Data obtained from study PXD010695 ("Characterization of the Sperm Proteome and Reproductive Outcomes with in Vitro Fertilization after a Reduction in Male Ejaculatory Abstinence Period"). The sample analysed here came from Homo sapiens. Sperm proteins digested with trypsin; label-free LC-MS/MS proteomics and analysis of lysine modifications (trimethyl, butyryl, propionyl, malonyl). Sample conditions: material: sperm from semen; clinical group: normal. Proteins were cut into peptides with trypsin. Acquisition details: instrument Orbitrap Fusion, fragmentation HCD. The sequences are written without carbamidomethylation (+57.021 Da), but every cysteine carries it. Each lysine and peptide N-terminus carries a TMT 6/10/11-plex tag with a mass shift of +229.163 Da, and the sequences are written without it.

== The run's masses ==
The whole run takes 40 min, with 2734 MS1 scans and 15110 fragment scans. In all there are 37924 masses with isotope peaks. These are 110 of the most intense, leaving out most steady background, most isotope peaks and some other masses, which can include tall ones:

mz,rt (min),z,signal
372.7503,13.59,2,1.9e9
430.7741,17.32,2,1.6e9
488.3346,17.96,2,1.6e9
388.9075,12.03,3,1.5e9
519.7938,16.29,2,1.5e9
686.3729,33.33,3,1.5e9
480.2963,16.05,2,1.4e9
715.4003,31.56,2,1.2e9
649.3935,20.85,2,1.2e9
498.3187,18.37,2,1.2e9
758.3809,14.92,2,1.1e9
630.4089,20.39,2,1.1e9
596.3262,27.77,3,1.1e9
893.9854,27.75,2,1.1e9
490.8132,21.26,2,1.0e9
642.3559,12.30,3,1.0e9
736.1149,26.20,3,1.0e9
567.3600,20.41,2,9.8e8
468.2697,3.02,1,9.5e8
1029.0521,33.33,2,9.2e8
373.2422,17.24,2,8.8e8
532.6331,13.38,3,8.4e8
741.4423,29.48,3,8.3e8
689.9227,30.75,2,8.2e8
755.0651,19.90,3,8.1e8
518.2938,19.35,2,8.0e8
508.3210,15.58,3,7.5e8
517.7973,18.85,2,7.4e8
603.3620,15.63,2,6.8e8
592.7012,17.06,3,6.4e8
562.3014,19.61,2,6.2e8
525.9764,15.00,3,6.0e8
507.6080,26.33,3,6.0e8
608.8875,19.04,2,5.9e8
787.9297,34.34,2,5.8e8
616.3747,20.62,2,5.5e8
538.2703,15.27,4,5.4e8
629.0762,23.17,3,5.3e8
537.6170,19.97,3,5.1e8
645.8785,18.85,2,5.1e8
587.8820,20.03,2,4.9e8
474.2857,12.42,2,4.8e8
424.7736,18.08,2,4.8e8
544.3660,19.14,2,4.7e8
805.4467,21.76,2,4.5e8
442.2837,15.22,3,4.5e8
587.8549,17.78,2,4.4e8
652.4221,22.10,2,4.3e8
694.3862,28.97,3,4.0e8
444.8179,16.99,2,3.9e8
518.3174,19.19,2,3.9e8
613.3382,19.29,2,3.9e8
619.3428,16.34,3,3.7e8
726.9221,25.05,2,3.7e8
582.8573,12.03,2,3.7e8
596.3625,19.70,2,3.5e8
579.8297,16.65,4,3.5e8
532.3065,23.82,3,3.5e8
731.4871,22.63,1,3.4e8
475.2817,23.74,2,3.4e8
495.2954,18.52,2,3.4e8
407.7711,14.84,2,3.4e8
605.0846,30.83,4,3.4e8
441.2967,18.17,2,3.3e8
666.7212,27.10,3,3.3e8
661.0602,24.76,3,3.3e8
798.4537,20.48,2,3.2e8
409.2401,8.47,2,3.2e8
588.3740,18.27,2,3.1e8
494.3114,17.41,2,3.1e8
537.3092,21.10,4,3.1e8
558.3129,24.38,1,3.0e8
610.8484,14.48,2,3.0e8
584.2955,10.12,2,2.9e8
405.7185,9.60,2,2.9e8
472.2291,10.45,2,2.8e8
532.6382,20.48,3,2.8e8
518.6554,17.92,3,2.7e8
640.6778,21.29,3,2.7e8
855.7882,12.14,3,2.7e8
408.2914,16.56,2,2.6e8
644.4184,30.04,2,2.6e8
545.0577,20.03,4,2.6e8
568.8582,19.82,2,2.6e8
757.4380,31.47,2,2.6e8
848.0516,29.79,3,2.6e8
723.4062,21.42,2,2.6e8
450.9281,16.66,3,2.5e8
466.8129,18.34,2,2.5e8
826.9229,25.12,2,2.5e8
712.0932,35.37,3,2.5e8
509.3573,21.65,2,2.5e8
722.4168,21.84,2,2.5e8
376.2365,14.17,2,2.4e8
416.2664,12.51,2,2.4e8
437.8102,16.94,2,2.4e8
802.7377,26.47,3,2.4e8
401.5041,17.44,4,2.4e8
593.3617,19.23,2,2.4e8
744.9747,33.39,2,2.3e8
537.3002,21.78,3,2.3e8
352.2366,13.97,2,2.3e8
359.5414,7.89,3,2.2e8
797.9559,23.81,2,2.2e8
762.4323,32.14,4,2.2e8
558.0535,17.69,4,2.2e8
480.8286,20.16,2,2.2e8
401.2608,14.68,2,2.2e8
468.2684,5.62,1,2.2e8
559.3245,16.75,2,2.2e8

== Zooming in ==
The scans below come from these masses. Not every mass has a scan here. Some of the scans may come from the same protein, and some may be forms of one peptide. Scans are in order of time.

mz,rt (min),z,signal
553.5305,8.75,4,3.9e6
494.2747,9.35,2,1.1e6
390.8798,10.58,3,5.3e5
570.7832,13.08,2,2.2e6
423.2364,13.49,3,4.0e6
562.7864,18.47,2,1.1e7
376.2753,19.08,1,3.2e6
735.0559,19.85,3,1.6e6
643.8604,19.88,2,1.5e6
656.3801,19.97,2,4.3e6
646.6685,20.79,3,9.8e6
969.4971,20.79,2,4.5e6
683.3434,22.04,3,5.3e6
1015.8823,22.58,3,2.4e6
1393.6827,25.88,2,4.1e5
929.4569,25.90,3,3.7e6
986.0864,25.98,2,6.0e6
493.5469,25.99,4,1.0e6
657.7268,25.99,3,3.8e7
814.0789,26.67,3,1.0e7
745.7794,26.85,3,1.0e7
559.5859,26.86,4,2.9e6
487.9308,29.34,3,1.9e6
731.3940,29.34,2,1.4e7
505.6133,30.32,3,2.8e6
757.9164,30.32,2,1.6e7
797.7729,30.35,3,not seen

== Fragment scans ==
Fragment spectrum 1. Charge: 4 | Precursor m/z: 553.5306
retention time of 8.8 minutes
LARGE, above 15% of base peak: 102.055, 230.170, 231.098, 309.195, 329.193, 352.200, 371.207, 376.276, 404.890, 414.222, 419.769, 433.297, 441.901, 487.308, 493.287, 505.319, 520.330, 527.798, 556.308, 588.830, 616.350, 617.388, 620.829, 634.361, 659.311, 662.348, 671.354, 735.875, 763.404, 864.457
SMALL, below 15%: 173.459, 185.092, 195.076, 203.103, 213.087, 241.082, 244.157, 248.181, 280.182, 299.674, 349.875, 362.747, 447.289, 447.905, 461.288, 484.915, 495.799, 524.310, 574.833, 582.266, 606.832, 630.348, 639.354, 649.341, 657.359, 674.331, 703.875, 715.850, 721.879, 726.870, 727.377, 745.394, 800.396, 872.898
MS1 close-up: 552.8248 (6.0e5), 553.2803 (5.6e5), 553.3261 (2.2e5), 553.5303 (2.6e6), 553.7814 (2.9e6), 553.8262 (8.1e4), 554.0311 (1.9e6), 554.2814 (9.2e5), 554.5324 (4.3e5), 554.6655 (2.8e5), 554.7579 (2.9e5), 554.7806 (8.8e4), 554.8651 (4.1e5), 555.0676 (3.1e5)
Leading candidate: unknown

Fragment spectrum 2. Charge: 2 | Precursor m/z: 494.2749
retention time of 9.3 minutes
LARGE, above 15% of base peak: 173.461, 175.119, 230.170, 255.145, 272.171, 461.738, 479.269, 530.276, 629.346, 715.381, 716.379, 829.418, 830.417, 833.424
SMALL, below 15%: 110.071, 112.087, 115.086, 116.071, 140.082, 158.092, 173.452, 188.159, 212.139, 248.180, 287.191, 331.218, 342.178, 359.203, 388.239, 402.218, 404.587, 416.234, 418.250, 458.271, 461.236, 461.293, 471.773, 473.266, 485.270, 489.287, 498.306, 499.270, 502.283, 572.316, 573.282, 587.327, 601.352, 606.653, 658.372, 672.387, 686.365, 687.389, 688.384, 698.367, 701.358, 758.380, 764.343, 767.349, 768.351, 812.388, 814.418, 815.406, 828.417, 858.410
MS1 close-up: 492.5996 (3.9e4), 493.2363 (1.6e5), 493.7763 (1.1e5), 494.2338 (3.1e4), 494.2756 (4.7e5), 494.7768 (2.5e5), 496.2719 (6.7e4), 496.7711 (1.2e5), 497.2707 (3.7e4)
Leading candidate: GENVSPR (very strong)
Source protein: Synaptojanin-2 (SYNJ2, O15056)
Assignments:
112.087,imm(R-NH3)
158.092,y1-NH3
175.119,y1
230.170,intact tag
255.145,y2-NH3
272.171,y2
287.191,b1
342.178,y3-NH3
359.203,y3
388.239,a2
416.234,b2
458.271,y4
485.270,parent-H2O^2+
502.283,a3
530.276,b3
572.316,y5
601.352,a4
629.346,b4
688.384,a5
698.367,b5-H2O
701.358,y6
716.379,b5

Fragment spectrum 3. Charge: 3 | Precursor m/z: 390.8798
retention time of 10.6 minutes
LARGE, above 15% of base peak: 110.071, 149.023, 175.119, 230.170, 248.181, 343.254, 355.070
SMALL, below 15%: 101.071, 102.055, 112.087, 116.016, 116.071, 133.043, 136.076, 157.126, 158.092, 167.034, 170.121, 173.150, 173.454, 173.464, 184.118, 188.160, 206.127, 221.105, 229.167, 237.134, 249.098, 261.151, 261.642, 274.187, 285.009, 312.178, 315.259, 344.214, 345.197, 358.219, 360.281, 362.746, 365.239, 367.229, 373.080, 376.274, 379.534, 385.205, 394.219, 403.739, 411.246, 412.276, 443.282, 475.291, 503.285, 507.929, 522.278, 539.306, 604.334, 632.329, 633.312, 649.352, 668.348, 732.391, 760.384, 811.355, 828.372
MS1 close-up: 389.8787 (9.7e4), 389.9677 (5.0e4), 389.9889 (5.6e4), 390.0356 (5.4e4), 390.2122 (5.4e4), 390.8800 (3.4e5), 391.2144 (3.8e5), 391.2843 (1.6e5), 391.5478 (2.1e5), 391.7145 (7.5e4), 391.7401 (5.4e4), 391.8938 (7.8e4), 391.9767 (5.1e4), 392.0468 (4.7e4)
Leading candidate: ICEQHVR (very strong)
Source protein: Golgi-associated RAB2 interactor protein 3 (GARIN3, Q8TC56)
Assignments:
101.071,imm(Q)
102.055,imm(E)
110.071,imm(H)
112.087,imm(R-NH3)
133.043,imm(C(cam))
158.092,y1-NH3
175.119,y1
206.127,y3^2+
230.170,intact tag
261.642,y4-NH3^2+
274.187,y2
315.259,a1
343.254,b1
385.205,parent-NH3^3+
394.219,y3-NH3
411.246,y3
475.291,a2
503.285,b2
522.278,y4-NH3
539.306,y4
604.334,a3
632.329,b3
668.348,y5
732.391,a4
760.384,b4
811.355,y6-NH3
828.372,y6

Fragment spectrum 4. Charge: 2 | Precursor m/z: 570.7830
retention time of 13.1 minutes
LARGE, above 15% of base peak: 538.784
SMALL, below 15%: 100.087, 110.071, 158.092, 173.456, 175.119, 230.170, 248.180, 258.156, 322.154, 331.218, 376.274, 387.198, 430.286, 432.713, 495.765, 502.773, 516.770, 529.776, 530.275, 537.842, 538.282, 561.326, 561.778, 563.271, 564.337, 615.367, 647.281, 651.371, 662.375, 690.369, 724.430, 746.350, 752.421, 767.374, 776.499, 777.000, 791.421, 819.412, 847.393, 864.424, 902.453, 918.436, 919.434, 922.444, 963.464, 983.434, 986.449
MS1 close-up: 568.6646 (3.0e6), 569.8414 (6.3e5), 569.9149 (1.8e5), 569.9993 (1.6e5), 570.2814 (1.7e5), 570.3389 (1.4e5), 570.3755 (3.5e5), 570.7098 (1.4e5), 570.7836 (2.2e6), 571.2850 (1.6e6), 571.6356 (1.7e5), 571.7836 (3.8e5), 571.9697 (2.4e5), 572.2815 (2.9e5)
Leading candidate: TVMEEM[+15.9949]R (very strong)
Source protein: Cysteine--tRNA ligase, cytoplasmic (CARS1, P49589)
Assignments:
158.092,y1-NH3
175.119,y1
230.170,intact tag
258.156,y2-CH4SO
322.154,y2
331.218,b1
387.198,y3-CH4SO
430.286,b2
538.784,parent-CH4SO^2+
561.326,b3
561.778,parent-H2O^2+
647.281,y5-CH4SO
662.375,a4
690.369,b4
746.350,y6-CH4SO
791.421,a5
819.412,b5
902.453,b6-CH4SO

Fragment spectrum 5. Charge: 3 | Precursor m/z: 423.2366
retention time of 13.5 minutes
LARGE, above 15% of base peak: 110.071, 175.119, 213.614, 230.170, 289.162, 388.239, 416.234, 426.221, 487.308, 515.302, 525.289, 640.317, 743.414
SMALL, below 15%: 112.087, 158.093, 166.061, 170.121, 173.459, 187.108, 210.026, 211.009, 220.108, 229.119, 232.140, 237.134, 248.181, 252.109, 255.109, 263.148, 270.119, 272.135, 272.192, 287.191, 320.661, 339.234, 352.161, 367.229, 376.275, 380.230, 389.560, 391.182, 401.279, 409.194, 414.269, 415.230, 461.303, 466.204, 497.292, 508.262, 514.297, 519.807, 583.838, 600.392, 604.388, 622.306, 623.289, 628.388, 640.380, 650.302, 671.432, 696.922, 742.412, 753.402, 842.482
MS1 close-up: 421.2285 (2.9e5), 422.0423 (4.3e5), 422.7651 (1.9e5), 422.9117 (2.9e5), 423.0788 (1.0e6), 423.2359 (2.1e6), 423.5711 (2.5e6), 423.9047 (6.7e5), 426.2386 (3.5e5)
Leading candidate: GEVIDVHNR (very strong)
Source protein: Golgi-associated RAB2 interactor protein 3 (GARIN3, Q8TC56) (or a close relative)
Assignments:
110.071,imm(H)
112.087,imm(R-NH3)
158.093,y1-NH3
175.119,y1
213.614,y3^2+
229.119,int. EV
230.170,intact tag
237.134,int. VH
252.109,int. HN
263.148,y4^2+
272.135,y2-NH3
287.191,b1
289.162,y2
320.661,y5^2+
352.161,int. DVH
388.239,a2
409.194,y3-NH3
416.234,b2
426.221,y3
466.204,int. DVHN
487.308,a3
497.292,b3-H2O
508.262,y4-NH3
515.302,b3
525.289,y4
600.392,a4
622.306,y5-H2O
623.289,y5-NH3
628.388,b4
640.317,y5
743.414,b5
753.402,y6
842.482,b6

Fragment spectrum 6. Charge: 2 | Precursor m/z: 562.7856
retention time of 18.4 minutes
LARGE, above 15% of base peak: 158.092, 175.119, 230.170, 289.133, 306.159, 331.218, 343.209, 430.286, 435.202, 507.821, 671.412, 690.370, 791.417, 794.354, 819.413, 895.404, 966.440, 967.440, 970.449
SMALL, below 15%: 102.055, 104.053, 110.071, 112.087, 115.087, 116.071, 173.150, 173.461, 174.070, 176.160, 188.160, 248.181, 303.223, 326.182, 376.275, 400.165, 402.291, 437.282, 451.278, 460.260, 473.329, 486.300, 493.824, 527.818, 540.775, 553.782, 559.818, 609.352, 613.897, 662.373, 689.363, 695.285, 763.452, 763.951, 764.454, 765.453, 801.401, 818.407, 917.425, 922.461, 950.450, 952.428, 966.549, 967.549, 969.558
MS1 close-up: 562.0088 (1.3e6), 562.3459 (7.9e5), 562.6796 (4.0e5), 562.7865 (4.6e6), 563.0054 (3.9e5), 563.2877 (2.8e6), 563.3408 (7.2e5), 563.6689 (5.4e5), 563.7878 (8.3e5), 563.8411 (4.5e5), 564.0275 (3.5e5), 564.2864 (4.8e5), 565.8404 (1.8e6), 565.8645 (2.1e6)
Against scan 4, the neutral mass is about 15.99 Da lighter. Recurring here: that scan's b1, b2, b4, b5 and y1. Shifted by that mass: scan 4's y2 to 306.159.
Leading candidate: TVMEEMR (strong)
Source protein: Cysteine--tRNA ligase, cytoplasmic (CARS1, P49589)
Assignments:
102.055,imm(E)
104.053,imm(M)
112.087,imm(R-NH3)
158.092,y1-NH3
175.119,y1
230.170,intact tag
289.133,y2-NH3
303.223,a1
306.159,y2
331.218,b1
402.291,a2
430.286,b2
435.202,y3
553.782,parent-H2O^2+
662.373,a4
690.370,b4
695.285,y5
791.417,a5
794.354,y6
801.401,b5-H2O
819.413,b5
922.461,a6
950.450,b6

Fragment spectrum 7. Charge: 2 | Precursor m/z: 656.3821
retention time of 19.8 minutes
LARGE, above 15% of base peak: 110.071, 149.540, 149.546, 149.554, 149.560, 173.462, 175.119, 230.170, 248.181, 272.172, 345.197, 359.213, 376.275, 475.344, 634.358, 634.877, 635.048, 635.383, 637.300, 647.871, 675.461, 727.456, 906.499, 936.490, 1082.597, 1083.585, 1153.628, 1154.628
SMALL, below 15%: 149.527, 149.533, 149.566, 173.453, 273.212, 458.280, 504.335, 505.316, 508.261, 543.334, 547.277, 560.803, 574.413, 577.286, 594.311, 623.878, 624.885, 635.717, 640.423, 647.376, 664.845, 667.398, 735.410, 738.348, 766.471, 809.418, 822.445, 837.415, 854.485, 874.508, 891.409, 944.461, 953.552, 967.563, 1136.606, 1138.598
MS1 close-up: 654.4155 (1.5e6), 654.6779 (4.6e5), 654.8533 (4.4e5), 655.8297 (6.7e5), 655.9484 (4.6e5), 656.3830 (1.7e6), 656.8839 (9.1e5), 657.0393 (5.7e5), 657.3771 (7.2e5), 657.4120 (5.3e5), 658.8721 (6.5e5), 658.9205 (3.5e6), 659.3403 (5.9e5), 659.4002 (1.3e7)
Leading candidate: DYETVVK (very strong)
Source protein: Serine/threonine-protein phosphatase 5 (PPP5C, P53041)
Assignments:
230.170,intact tag
345.197,b1
376.275,y1
475.344,y2
508.261,b2
574.413,y3
637.300,b3
647.376,parent-H2O^2+
647.871,parent-NH3^2+
675.461,y4
738.348,b4
809.418,a5
837.415,b5
936.490,b6
967.563,y6

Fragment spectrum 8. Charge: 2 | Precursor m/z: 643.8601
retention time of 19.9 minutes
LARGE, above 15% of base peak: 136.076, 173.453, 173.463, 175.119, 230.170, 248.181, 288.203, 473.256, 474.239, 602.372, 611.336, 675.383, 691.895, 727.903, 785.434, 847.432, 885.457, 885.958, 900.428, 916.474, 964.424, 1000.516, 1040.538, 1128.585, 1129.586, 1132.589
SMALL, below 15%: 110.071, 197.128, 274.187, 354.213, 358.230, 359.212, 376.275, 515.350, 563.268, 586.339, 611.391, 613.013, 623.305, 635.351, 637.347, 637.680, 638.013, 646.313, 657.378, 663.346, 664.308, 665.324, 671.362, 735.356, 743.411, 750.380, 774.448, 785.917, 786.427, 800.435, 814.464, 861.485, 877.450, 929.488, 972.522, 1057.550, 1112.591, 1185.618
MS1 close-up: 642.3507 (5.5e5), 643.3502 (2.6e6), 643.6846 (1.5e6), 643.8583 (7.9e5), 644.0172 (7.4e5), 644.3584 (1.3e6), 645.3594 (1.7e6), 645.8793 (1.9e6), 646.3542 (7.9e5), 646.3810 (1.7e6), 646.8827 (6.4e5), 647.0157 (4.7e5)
Leading candidate: QDLAAGMPVR (very strong)
Source protein: Protein zyg-11 homolog B (ZYG11B, Q9C0D3)
Assignments:
175.119,y1
230.170,intact tag
274.187,y2
354.213,y3-NH3
358.230,b1
473.256,b2
586.339,b3
635.351,parent-NH3^2+
657.378,b4
785.434,b6
814.464,y8
916.474,b7
929.488,y9
1112.591,b9

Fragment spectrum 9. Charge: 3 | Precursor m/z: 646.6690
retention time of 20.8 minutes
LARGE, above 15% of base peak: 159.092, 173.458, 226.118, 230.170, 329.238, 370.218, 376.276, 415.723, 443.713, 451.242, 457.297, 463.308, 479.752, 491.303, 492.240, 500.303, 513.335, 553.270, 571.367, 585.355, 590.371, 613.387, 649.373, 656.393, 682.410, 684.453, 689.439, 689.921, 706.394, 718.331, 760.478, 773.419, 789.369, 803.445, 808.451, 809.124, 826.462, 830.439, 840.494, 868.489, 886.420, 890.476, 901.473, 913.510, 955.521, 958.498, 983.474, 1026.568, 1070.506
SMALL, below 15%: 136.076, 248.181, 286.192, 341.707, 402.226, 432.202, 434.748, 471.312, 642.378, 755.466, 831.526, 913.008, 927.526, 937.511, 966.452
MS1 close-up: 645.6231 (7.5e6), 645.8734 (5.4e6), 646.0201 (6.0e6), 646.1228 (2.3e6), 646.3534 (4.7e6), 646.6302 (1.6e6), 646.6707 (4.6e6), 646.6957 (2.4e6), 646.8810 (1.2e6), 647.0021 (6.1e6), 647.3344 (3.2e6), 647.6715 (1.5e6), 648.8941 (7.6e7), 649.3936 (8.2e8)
Leading candidate: VQPQWSPPAGTQPCR (very strong)
Source protein: Cysteine--tRNA ligase, cytoplasmic (CARS1, P49589)
Assignments:
159.092,imm(W)
226.118,int. PAG
230.170,intact tag
329.238,b1
432.202,y3
443.713,y8^2+
457.297,b2
492.240,y9^2+
682.410,b4
718.331,y6
789.369,y7
840.494,a5
868.489,b5
886.420,y8
927.526,a6
937.511,b6-H2O
955.521,b6
966.452,y9-NH3
983.474,y9
1070.506,y10
Likely also present: LAGNAVYTKPSFTQEHK, charge 4, m/z 645.37; its peaks: y1 376.276, b3 471.312, y2 513.335, b4 585.355, y3 642.378, b5 656.393, b6 755.466

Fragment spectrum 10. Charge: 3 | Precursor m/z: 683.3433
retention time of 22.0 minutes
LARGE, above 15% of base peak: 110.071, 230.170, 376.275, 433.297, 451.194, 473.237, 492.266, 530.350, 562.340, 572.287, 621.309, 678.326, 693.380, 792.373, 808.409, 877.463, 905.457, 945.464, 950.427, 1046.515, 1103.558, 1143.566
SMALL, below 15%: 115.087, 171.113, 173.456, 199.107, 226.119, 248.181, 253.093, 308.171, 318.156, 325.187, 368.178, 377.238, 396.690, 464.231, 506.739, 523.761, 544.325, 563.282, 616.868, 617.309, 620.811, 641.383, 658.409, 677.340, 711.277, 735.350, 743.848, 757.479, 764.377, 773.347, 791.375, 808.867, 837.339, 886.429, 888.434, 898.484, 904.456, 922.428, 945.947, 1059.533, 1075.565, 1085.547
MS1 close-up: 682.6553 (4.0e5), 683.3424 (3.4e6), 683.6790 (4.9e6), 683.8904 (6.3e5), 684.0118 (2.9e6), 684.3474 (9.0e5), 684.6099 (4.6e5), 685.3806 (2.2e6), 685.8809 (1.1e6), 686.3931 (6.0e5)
Leading candidate: FDENGLPTHDMEGK (very strong)
Source protein: Cysteine--tRNA ligase, cytoplasmic (CARS1, P49589)
Assignments:
110.071,imm(H)
171.113,int. GL
199.107,int. PT
230.170,intact tag
253.093,int. HD
376.275,y1
377.238,b1
433.297,y2
451.194,int. PTHD
464.231,y6-H2O^2+
473.237,y6^2+
492.266,b2
523.761,y7^2+
544.325,y3-H2O
562.340,y3
563.282,y8-H2O^2+
572.287,y8^2+
620.811,b9^2+
621.309,b3
677.340,parent-H2O^3+
678.326,b10^2+
693.380,y4
711.277,int. PTHDME
735.350,b4
743.848,b11^2+
764.377,a5
791.375,y5-NH3
792.373,b5
808.409,y5
877.463,a6
888.434,b6-NH3
905.457,b6
945.464,y6
1046.515,y7
1075.565,a8
1085.547,b8-H2O
1103.558,b8
1143.566,y8

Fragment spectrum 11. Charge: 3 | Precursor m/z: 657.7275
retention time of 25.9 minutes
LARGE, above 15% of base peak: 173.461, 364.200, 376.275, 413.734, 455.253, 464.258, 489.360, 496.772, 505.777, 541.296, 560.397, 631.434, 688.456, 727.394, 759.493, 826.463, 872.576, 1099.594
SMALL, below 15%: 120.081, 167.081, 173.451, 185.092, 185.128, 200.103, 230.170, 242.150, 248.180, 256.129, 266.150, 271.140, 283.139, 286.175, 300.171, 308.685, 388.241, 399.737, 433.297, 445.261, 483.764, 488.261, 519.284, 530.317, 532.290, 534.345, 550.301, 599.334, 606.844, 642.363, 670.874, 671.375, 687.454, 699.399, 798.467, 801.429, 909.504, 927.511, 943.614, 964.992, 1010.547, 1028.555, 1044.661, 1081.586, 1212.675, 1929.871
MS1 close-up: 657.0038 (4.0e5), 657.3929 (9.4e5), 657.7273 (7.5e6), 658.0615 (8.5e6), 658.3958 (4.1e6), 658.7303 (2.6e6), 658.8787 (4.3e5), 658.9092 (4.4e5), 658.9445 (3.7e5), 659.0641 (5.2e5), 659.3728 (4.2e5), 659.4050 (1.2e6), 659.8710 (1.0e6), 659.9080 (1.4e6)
Leading candidate: SAGPGQVTTALAGAAIK (very strong)
Source protein: Golgi-associated RAB2 interactor protein 3 (GARIN3, Q8TC56)
Assignments:
185.128,int. AL
200.103,int. AGA
230.170,intact tag
242.150,int. LAG
271.140,int. AGAA
283.139,int. PGQ
286.175,int. TAL
376.275,y1
388.241,b2
445.261,b3
489.360,y2
560.397,y3
599.334,b5
631.434,y4
688.456,y5
699.399,a6
727.394,b6
759.493,y6
798.467,a7
826.463,b7
872.576,y7
909.504,b8-H2O
927.511,b8
943.614,y8
1010.547,b9-H2O
1028.555,b9
1044.661,y9
1081.586,b10-H2O
1099.594,b10
1212.675,b11

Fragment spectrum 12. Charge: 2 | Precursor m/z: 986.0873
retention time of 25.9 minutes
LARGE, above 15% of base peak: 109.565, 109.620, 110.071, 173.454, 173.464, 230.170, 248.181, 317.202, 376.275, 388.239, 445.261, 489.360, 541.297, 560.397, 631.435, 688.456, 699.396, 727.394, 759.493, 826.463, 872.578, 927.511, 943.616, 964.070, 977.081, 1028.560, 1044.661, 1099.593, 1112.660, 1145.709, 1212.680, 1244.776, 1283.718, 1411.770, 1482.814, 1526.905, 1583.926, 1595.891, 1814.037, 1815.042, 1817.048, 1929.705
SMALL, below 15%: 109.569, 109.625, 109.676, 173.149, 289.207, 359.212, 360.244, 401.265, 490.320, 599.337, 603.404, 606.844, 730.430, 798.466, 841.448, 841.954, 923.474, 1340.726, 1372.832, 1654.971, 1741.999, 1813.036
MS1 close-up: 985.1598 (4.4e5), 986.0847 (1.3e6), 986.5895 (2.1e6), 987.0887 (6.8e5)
Same neutral mass as scan 11, at another charge and at about the same time. Recurring here: scan 11's y2, y3, y4, y5, y6, y7, y8 and y9.
Leading candidate: SAGPGQVTTALAGAAIK (very strong)
Source protein: Golgi-associated RAB2 interactor protein 3 (GARIN3, Q8TC56)
Assignments:
230.170,intact tag
289.207,a1
317.202,b1
360.244,a2
376.275,y1
388.239,b2
445.261,b3
489.360,y2
560.397,y3
599.337,b5
631.435,y4
688.456,y5
699.396,a6
727.394,b6
759.493,y6
798.466,a7
826.463,b7
872.578,y7
927.511,b8
943.616,y8
977.081,parent-H2O^2+
1028.560,b9
1044.661,y9
1099.593,b10
1145.709,y10
1212.680,b11
1244.776,y11
1283.718,b12
1340.726,b13
1372.832,y12
1411.770,b14
1482.814,b15
1526.905,y14
1583.926,y15
1595.891,b16
1654.971,y16

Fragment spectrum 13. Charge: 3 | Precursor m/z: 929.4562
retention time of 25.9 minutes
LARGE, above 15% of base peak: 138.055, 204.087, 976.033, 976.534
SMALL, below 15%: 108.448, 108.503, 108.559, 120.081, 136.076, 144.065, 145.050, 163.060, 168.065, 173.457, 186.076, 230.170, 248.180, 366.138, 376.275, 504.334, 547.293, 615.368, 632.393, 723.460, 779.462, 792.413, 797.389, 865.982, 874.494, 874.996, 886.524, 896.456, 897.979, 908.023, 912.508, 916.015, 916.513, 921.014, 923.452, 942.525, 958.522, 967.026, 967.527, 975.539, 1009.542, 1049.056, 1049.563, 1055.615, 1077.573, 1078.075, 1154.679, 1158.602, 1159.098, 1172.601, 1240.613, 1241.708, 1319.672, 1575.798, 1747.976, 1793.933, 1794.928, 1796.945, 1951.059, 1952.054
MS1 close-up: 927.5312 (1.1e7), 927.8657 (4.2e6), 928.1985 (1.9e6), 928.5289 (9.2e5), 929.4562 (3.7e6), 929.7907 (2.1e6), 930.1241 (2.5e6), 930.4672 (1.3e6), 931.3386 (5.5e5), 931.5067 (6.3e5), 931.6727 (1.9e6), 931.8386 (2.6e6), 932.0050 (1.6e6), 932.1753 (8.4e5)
Leading candidate: N[+1038.3751]YSVLYFQQK (strong)
Source protein: Lysosomal Pro-X carboxypeptidase (PRCP, P42785)
Assignments:
120.081,imm(F)
136.076,imm(Y)
138.055,ox HexNAc fragment
144.065,ox HexNAc fragment
168.065,ox HexNAc-2H2O
186.076,ox HexNAc-H2O
204.087,ox HexNAc
230.170,intact tag
366.138,ox HexHexNAc
376.275,y1
504.334,y2
615.368,y3-NH3
632.393,y3
779.462,y4
874.494,Y0^2+
874.996,Y0^2+ iso1
942.525,y5
976.033,Y1^2+
976.534,Y1^2+ iso1
1049.056,Y1+Fuc^2+
1049.563,Y1+Fuc^2+ iso1
1055.615,y6
1077.573,Y2^2+
1078.075,Y2^2+ iso1
1154.679,y7
1158.602,Y3^2+
1159.098,Y3^2+ iso1
1241.708,y8
1747.976,Y0
1951.059,Y1
1952.054,Y1 iso1

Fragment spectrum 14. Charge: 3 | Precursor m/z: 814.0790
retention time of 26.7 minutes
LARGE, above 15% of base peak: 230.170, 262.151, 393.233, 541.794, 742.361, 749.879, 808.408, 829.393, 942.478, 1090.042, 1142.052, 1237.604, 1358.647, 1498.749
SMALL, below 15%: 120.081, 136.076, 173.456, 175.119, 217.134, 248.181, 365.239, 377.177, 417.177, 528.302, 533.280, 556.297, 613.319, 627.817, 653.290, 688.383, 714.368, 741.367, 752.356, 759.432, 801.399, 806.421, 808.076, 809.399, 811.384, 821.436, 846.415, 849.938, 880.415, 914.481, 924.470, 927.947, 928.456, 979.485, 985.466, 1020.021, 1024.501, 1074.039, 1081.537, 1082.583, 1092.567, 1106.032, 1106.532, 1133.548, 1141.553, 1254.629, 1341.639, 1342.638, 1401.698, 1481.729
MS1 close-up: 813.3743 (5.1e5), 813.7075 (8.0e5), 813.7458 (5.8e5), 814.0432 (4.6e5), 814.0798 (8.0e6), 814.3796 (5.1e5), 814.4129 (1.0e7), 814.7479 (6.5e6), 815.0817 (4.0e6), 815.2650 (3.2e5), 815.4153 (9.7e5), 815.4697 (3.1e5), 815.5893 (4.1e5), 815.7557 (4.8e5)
Leading candidate: YYGESLPFGDNSFKDSR (very strong)
Source protein: Lysosomal Pro-X carboxypeptidase (PRCP, P42785)
Assignments:
120.081,imm(F)
136.076,imm(Y)
175.119,y1
230.170,intact tag
262.151,y2
365.239,a1
377.177,y3
393.233,b1
417.177,int. PFGD
528.302,a2
533.280,y7-NH3^2+
541.794,y7^2+
556.297,b2
613.319,b3
627.817,y9^2+
714.368,a4
741.367,y11-NH3^2+
742.361,b4
749.879,y11^2+
801.399,a5
806.421,y12^2+
808.076,parent-H2O^3+
808.408,parent-NH3^3+
811.384,b5-H2O
829.393,b5
849.938,y13^2+
914.481,a6
924.470,b6-H2O
942.478,b6
1024.501,y16^2+
1081.537,b15-NH3^2+
1082.583,y7
1090.042,b15^2+
1133.548,b16^2+
1237.604,y9-NH3
1254.629,y9
1358.647,b10
1401.698,y10
1481.729,y11-NH3
1498.749,y11

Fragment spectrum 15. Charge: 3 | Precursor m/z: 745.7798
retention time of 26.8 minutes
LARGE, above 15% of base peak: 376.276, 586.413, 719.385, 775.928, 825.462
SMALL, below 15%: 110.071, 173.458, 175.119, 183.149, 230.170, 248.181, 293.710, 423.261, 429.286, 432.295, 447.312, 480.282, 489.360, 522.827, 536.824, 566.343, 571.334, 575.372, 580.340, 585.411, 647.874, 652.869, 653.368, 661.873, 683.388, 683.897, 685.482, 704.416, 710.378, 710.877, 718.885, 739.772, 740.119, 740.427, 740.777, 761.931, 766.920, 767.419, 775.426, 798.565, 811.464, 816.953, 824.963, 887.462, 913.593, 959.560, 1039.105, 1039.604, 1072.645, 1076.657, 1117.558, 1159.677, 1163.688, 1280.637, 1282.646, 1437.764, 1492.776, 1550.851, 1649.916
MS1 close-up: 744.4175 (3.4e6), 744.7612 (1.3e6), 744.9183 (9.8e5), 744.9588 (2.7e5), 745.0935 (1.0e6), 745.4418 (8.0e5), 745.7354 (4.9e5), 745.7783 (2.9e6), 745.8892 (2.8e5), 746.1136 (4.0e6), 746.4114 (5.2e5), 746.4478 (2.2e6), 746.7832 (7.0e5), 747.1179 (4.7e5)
Leading candidate: EKENLSYDLVPLK (very strong)
Source protein: Heat shock protein 105 kDa (HSPH1, Q92598)
Assignments:
230.170,intact tag
293.710,y3^2+
376.276,y1
423.261,b3^2+
480.282,b4^2+
489.360,y2
536.824,b5^2+
571.334,b6-H2O^2+
580.340,b6^2+
586.413,y3
652.869,b7-H2O^2+
653.368,b7-H2O^2+ iso1
661.873,b7^2+
685.482,y4
710.378,b8-H2O^2+
710.877,b8-NH3^2+
719.385,b8^2+
739.772,parent-H2O^3+
766.920,b9-H2O^2+
767.419,b9-NH3^2+
775.928,b9^2+
798.565,y5
816.953,b10-NH3^2+
825.462,b10^2+
913.593,y6
959.560,b4
1072.645,b5
1076.657,y7
1159.677,b6
1163.688,y8
1437.764,b8
1550.851,b9
1649.916,b10

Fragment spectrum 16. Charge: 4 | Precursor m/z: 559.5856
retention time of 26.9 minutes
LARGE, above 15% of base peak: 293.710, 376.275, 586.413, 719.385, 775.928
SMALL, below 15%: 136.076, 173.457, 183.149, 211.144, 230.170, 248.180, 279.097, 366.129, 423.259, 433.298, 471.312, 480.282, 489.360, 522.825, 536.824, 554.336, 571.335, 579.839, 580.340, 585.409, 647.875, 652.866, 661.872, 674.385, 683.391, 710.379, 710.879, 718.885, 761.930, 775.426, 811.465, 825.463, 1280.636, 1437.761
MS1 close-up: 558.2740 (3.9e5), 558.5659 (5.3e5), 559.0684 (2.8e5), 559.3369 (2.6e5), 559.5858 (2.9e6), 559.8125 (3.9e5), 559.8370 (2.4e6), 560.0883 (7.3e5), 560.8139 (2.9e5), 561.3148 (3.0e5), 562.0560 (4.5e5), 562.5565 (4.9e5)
The same neutral mass as scan 15, at another charge and at about the same time. The peaks in common include scan 15's b8, b8^2+, b9^2+, b10^2+, y1, y2, y3 and y3^2+.
Leading candidate: EKENLSYDLVPLK (very strong)
Source protein: Heat shock protein 105 kDa (HSPH1, Q92598)
Assignments:
136.076,imm(Y)
183.149,int. PL-CO
211.144,int. PL
230.170,intact tag
279.097,int. YD
293.710,y3^2+
366.129,int. SYD
376.275,y1
423.259,b3^2+
480.282,b4^2+
489.360,y2
536.824,b5^2+
571.335,b6-H2O^2+
580.340,b6^2+
586.413,y3
652.866,b7-H2O^2+
661.872,b7^2+
710.379,b8-H2O^2+
710.879,b8-NH3^2+
719.385,b8^2+
775.928,b9^2+
825.463,b10^2+
1437.761,b8

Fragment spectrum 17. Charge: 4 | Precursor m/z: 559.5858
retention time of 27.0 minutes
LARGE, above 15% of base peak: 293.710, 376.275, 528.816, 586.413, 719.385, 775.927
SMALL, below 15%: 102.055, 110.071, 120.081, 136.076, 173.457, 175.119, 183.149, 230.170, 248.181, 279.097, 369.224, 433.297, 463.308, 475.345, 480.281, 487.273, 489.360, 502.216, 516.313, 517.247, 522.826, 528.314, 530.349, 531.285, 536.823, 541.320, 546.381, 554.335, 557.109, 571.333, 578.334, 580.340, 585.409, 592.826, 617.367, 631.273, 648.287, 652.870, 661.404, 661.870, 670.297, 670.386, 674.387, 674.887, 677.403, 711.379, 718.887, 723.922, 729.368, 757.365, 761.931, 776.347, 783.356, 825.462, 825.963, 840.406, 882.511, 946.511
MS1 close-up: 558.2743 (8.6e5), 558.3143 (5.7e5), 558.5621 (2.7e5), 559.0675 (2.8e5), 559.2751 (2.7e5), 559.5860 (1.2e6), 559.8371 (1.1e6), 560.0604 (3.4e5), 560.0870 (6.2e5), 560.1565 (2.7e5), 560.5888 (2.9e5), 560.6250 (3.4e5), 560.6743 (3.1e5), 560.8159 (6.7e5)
The same precursor as scan 16 and at about the same time. Recurring here: scan 16's b7^2+, b8^2+, b9^2+, b10^2+, y1, y2, y3 and y3^2+.
Leading candidate: EKENLSYDLVPLK (very strong)
Source protein: Heat shock protein 105 kDa (HSPH1, Q92598)
Assignments:
102.055,imm(E)
136.076,imm(Y)
230.170,intact tag
279.097,int. YD
293.710,y3^2+
376.275,y1
480.281,b4^2+
489.360,y2
528.314,b5-NH3^2+
536.823,b5^2+
571.333,b6-H2O^2+
580.340,b6^2+
586.413,y3
652.870,b7-H2O^2+
661.870,b7^2+
719.385,b8^2+
775.927,b9^2+
825.462,b10^2+
825.963,b10^2+ iso1

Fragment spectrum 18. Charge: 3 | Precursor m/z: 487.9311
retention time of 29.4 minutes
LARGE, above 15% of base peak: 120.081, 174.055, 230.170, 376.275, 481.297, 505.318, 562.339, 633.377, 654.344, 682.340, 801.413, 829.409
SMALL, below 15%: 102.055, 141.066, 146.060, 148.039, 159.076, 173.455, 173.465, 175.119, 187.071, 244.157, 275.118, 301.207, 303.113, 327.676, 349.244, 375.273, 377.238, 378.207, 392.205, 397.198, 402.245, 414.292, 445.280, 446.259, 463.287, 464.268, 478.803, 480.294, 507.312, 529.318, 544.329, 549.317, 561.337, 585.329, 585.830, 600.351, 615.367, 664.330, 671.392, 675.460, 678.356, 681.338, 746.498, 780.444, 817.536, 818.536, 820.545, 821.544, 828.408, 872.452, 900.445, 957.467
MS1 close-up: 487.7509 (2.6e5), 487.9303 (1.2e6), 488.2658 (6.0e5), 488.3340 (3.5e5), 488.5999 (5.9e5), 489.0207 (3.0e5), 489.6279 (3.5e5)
Leading candidate: FSAM[+15.9949]FQEK (very strong)
Source protein: Apoptosis-stimulating of p53 protein 1 (PPP1R13B, Q96KQ4)
Assignments:
102.055,imm(E)
120.081,imm(F)
141.066,int. SA-H2O
159.076,int. SA
230.170,intact tag
244.157,y2-H2O^2+
349.244,a1
376.275,y1
377.238,b1
446.259,b2-H2O
464.268,b2
505.318,y2
507.312,a3
615.367,y3-H2O
633.377,y3
654.344,a4
664.330,b4-H2O
682.340,b4
780.444,y4
801.413,a5
829.409,b5
957.467,b6

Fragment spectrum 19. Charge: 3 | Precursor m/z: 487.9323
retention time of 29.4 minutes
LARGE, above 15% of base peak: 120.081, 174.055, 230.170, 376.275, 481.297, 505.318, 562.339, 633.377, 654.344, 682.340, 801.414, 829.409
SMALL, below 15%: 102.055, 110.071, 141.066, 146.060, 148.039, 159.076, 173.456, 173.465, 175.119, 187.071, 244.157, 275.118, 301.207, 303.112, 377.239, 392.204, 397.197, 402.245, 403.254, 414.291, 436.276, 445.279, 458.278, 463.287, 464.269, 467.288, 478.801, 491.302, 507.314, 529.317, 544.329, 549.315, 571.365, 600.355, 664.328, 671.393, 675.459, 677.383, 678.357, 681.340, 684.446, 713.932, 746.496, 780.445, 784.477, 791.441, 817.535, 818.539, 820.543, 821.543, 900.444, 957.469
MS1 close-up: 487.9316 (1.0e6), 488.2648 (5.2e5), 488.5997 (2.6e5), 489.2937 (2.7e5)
The same precursor as scan 18 and at about the same time. Recurring here: scan 18's b2, b4, b5, b6, y1, y2, y3 and y4.
Leading candidate: FSAM[+15.9949]FQEK (very strong)
Source protein: Apoptosis-stimulating of p53 protein 1 (PPP1R13B, Q96KQ4)
Assignments:
102.055,imm(E)
120.081,imm(F)
141.066,int. SA-H2O
159.076,int. SA
230.170,intact tag
244.157,y2-H2O^2+
376.275,y1
377.239,b1
436.276,a2
464.269,b2
505.318,y2
507.314,a3
633.377,y3
654.344,a4
664.328,b4-H2O
682.340,b4
780.445,y4
801.414,a5
829.409,b5
957.469,b6

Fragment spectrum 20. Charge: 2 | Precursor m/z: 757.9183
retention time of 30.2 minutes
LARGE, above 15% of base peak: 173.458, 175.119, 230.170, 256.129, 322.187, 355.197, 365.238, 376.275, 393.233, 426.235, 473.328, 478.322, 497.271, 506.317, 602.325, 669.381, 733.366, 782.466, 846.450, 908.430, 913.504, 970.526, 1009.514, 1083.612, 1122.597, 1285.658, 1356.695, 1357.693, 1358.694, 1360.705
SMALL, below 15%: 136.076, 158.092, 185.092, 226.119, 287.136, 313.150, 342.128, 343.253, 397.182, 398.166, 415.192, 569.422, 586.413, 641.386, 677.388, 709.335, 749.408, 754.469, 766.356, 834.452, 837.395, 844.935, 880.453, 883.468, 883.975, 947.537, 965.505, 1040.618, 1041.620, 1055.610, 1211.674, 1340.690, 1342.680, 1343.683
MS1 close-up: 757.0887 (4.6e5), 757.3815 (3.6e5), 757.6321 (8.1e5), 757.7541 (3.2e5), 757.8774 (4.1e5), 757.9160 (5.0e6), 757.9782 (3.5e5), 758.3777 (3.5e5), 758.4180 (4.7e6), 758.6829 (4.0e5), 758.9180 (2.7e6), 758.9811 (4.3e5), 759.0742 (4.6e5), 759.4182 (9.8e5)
Leading candidate: YIYIMGIQER (very strong)
Source protein: NAD-dependent malic enzyme, mitochondrial (ME2, P23368)
Assignments:
136.076,imm(Y)
158.092,y1-NH3
175.119,y1
230.170,intact tag
287.136,y2-NH3
365.238,a1
393.233,b1
415.192,y3-NH3
478.322,a2
506.317,b2
602.325,y5
641.386,a3
669.381,b3
733.366,y6
749.408,parent-NH3^2+
754.469,a4
782.466,b4
846.450,y7
913.504,b5
970.526,b6
1009.514,y8
1055.610,a7
1083.612,b7
1122.597,y9
1211.674,b8

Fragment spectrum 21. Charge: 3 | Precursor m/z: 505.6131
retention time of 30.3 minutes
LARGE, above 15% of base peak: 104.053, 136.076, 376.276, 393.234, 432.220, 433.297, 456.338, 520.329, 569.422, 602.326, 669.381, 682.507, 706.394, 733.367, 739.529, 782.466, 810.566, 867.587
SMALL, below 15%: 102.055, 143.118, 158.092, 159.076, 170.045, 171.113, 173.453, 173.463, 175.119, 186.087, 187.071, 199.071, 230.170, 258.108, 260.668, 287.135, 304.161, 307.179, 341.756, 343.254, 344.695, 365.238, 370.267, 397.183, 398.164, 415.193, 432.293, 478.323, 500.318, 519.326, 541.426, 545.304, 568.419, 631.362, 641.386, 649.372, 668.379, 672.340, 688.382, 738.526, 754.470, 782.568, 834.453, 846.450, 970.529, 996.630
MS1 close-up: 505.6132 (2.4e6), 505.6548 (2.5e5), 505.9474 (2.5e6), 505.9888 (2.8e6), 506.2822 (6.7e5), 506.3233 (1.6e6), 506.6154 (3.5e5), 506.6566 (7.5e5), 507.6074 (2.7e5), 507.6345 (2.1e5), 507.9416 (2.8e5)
The same neutral mass as scan 20, at another charge and at about the same time. Shared peaks include that scan's b1, b3, b4, b6, y1, y5, y6 and y7.
Leading candidate: YIYIMGIQER (very strong)
Source protein: NAD-dependent malic enzyme, mitochondrial (ME2, P23368)
Assignments:
102.055,imm(E)
104.053,imm(M)
136.076,imm(Y)
143.118,int. GI-CO
158.092,y1-NH3
171.113,int. GI
175.119,y1
230.170,intact tag
258.108,int. QE
287.135,y2-NH3
304.161,y2
365.238,a1
393.234,b1
415.193,y3-NH3
432.220,y3
478.323,a2
545.304,y4
602.326,y5
641.386,a3
669.381,b3
733.367,y6
754.470,a4
782.466,b4
846.450,y7
970.529,b6

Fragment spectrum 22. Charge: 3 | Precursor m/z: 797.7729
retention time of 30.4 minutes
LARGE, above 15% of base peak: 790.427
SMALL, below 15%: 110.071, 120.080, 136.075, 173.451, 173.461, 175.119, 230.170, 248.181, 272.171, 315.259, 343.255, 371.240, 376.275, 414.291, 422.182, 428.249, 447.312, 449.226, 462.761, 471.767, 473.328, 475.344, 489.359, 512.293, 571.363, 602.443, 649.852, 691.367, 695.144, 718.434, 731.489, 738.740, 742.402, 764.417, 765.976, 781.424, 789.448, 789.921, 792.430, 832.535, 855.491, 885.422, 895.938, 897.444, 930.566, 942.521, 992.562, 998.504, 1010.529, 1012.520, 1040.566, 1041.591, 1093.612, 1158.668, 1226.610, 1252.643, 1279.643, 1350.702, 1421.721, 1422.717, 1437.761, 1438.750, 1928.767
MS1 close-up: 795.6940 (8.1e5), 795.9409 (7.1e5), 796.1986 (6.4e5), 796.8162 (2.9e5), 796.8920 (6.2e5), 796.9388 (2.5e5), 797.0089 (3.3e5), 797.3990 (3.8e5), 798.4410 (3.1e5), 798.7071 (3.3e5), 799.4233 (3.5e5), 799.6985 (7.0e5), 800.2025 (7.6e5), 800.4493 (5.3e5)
Leading candidate: LEVFHSVQETCTELLK (very strong)
Source protein: Islet cell autoantigen 1-like protein (ICA1L, Q8NDH6)
Assignments:
110.071,imm(H)
120.080,imm(F)
230.170,intact tag
315.259,a1
343.255,b1
376.275,y1
428.249,b5^2+
462.761,b6-H2O^2+
471.767,b6^2+
489.359,y2
512.293,b7-H2O^2+
571.363,b3
602.443,y3
649.852,b9^2+
691.367,b10-H2O^2+
718.434,b4
731.489,y4
832.535,y5
855.491,b5
942.521,b6
992.562,y6
1041.591,b7
1093.612,y7
1350.702,y9

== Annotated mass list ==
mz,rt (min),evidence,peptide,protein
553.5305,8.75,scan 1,not assigned,-
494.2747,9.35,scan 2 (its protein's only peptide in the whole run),GENVSPR,SYNJ2 (rests on one peptide)
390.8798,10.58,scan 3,ICEQHVR,GARIN3
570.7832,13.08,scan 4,TVMEEM[+15.9949]R,CARS1
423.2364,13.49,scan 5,GEVIDVHNR,GARIN3 (or a close relative)
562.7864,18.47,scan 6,TVMEEMR,CARS1
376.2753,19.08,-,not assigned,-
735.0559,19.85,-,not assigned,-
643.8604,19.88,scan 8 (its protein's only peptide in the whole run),QDLAAGMPVR,ZYG11B (rests on one peptide)
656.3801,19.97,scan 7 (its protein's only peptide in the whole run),DYETVVK,PPP5C (rests on one peptide)
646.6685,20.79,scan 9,VQPQWSPPAGTQPCR,CARS1
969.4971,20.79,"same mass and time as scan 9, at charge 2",VQPQWSPPAGTQPCR,CARS1
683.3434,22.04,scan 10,FDENGLPTHDMEGK,CARS1
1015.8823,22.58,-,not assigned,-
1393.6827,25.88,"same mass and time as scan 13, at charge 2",N[+1038.3751]YSVLYFQQK,PRCP
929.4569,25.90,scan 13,N[+1038.3751]YSVLYFQQK,PRCP
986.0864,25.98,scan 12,SAGPGQVTTALAGAAIK,GARIN3
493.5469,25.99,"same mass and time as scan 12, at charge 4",SAGPGQVTTALAGAAIK,GARIN3
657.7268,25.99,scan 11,SAGPGQVTTALAGAAIK,GARIN3
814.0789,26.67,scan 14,YYGESLPFGDNSFKDSR,PRCP
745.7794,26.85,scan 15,EKENLSYDLVPLK,HSPH1
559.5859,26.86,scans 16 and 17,EKENLSYDLVPLK,HSPH1
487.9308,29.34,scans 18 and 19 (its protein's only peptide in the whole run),FSAM[+15.9949]FQEK,PPP1R13B (rests on one peptide)
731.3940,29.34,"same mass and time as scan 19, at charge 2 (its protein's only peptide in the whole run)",FSAM[+15.9949]FQEK,PPP1R13B (rests on one peptide)
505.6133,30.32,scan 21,YIYIMGIQER,ME2
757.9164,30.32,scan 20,YIYIMGIQER,ME2
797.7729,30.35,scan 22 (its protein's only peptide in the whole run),LEVFHSVQETCTELLK,ICA1L (rests on one peptide)

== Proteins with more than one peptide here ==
- Scans 3, 5, 11 and 12: 3 peptides of Golgi-associated RAB2 interactor protein 3 (GARIN3, Q8TC56). These scans cover residues 58-66, 95-101 and 303-319 of its 605 residues. 1 of the peptides could also come from a close relative.
- Scans 4, 6, 9 and 10: 3 peptides of Cysteine--tRNA ligase, cytoplasmic (CARS1, P49589). These scans cover residues 14-28, 513-519 and 701-714 of its 748 residues.
- Scans 13 and 14: 2 peptides of Lysosomal Pro-X carboxypeptidase (PRCP, P42785). These scans cover residues 47-56 and 124-140 of its 496 residues.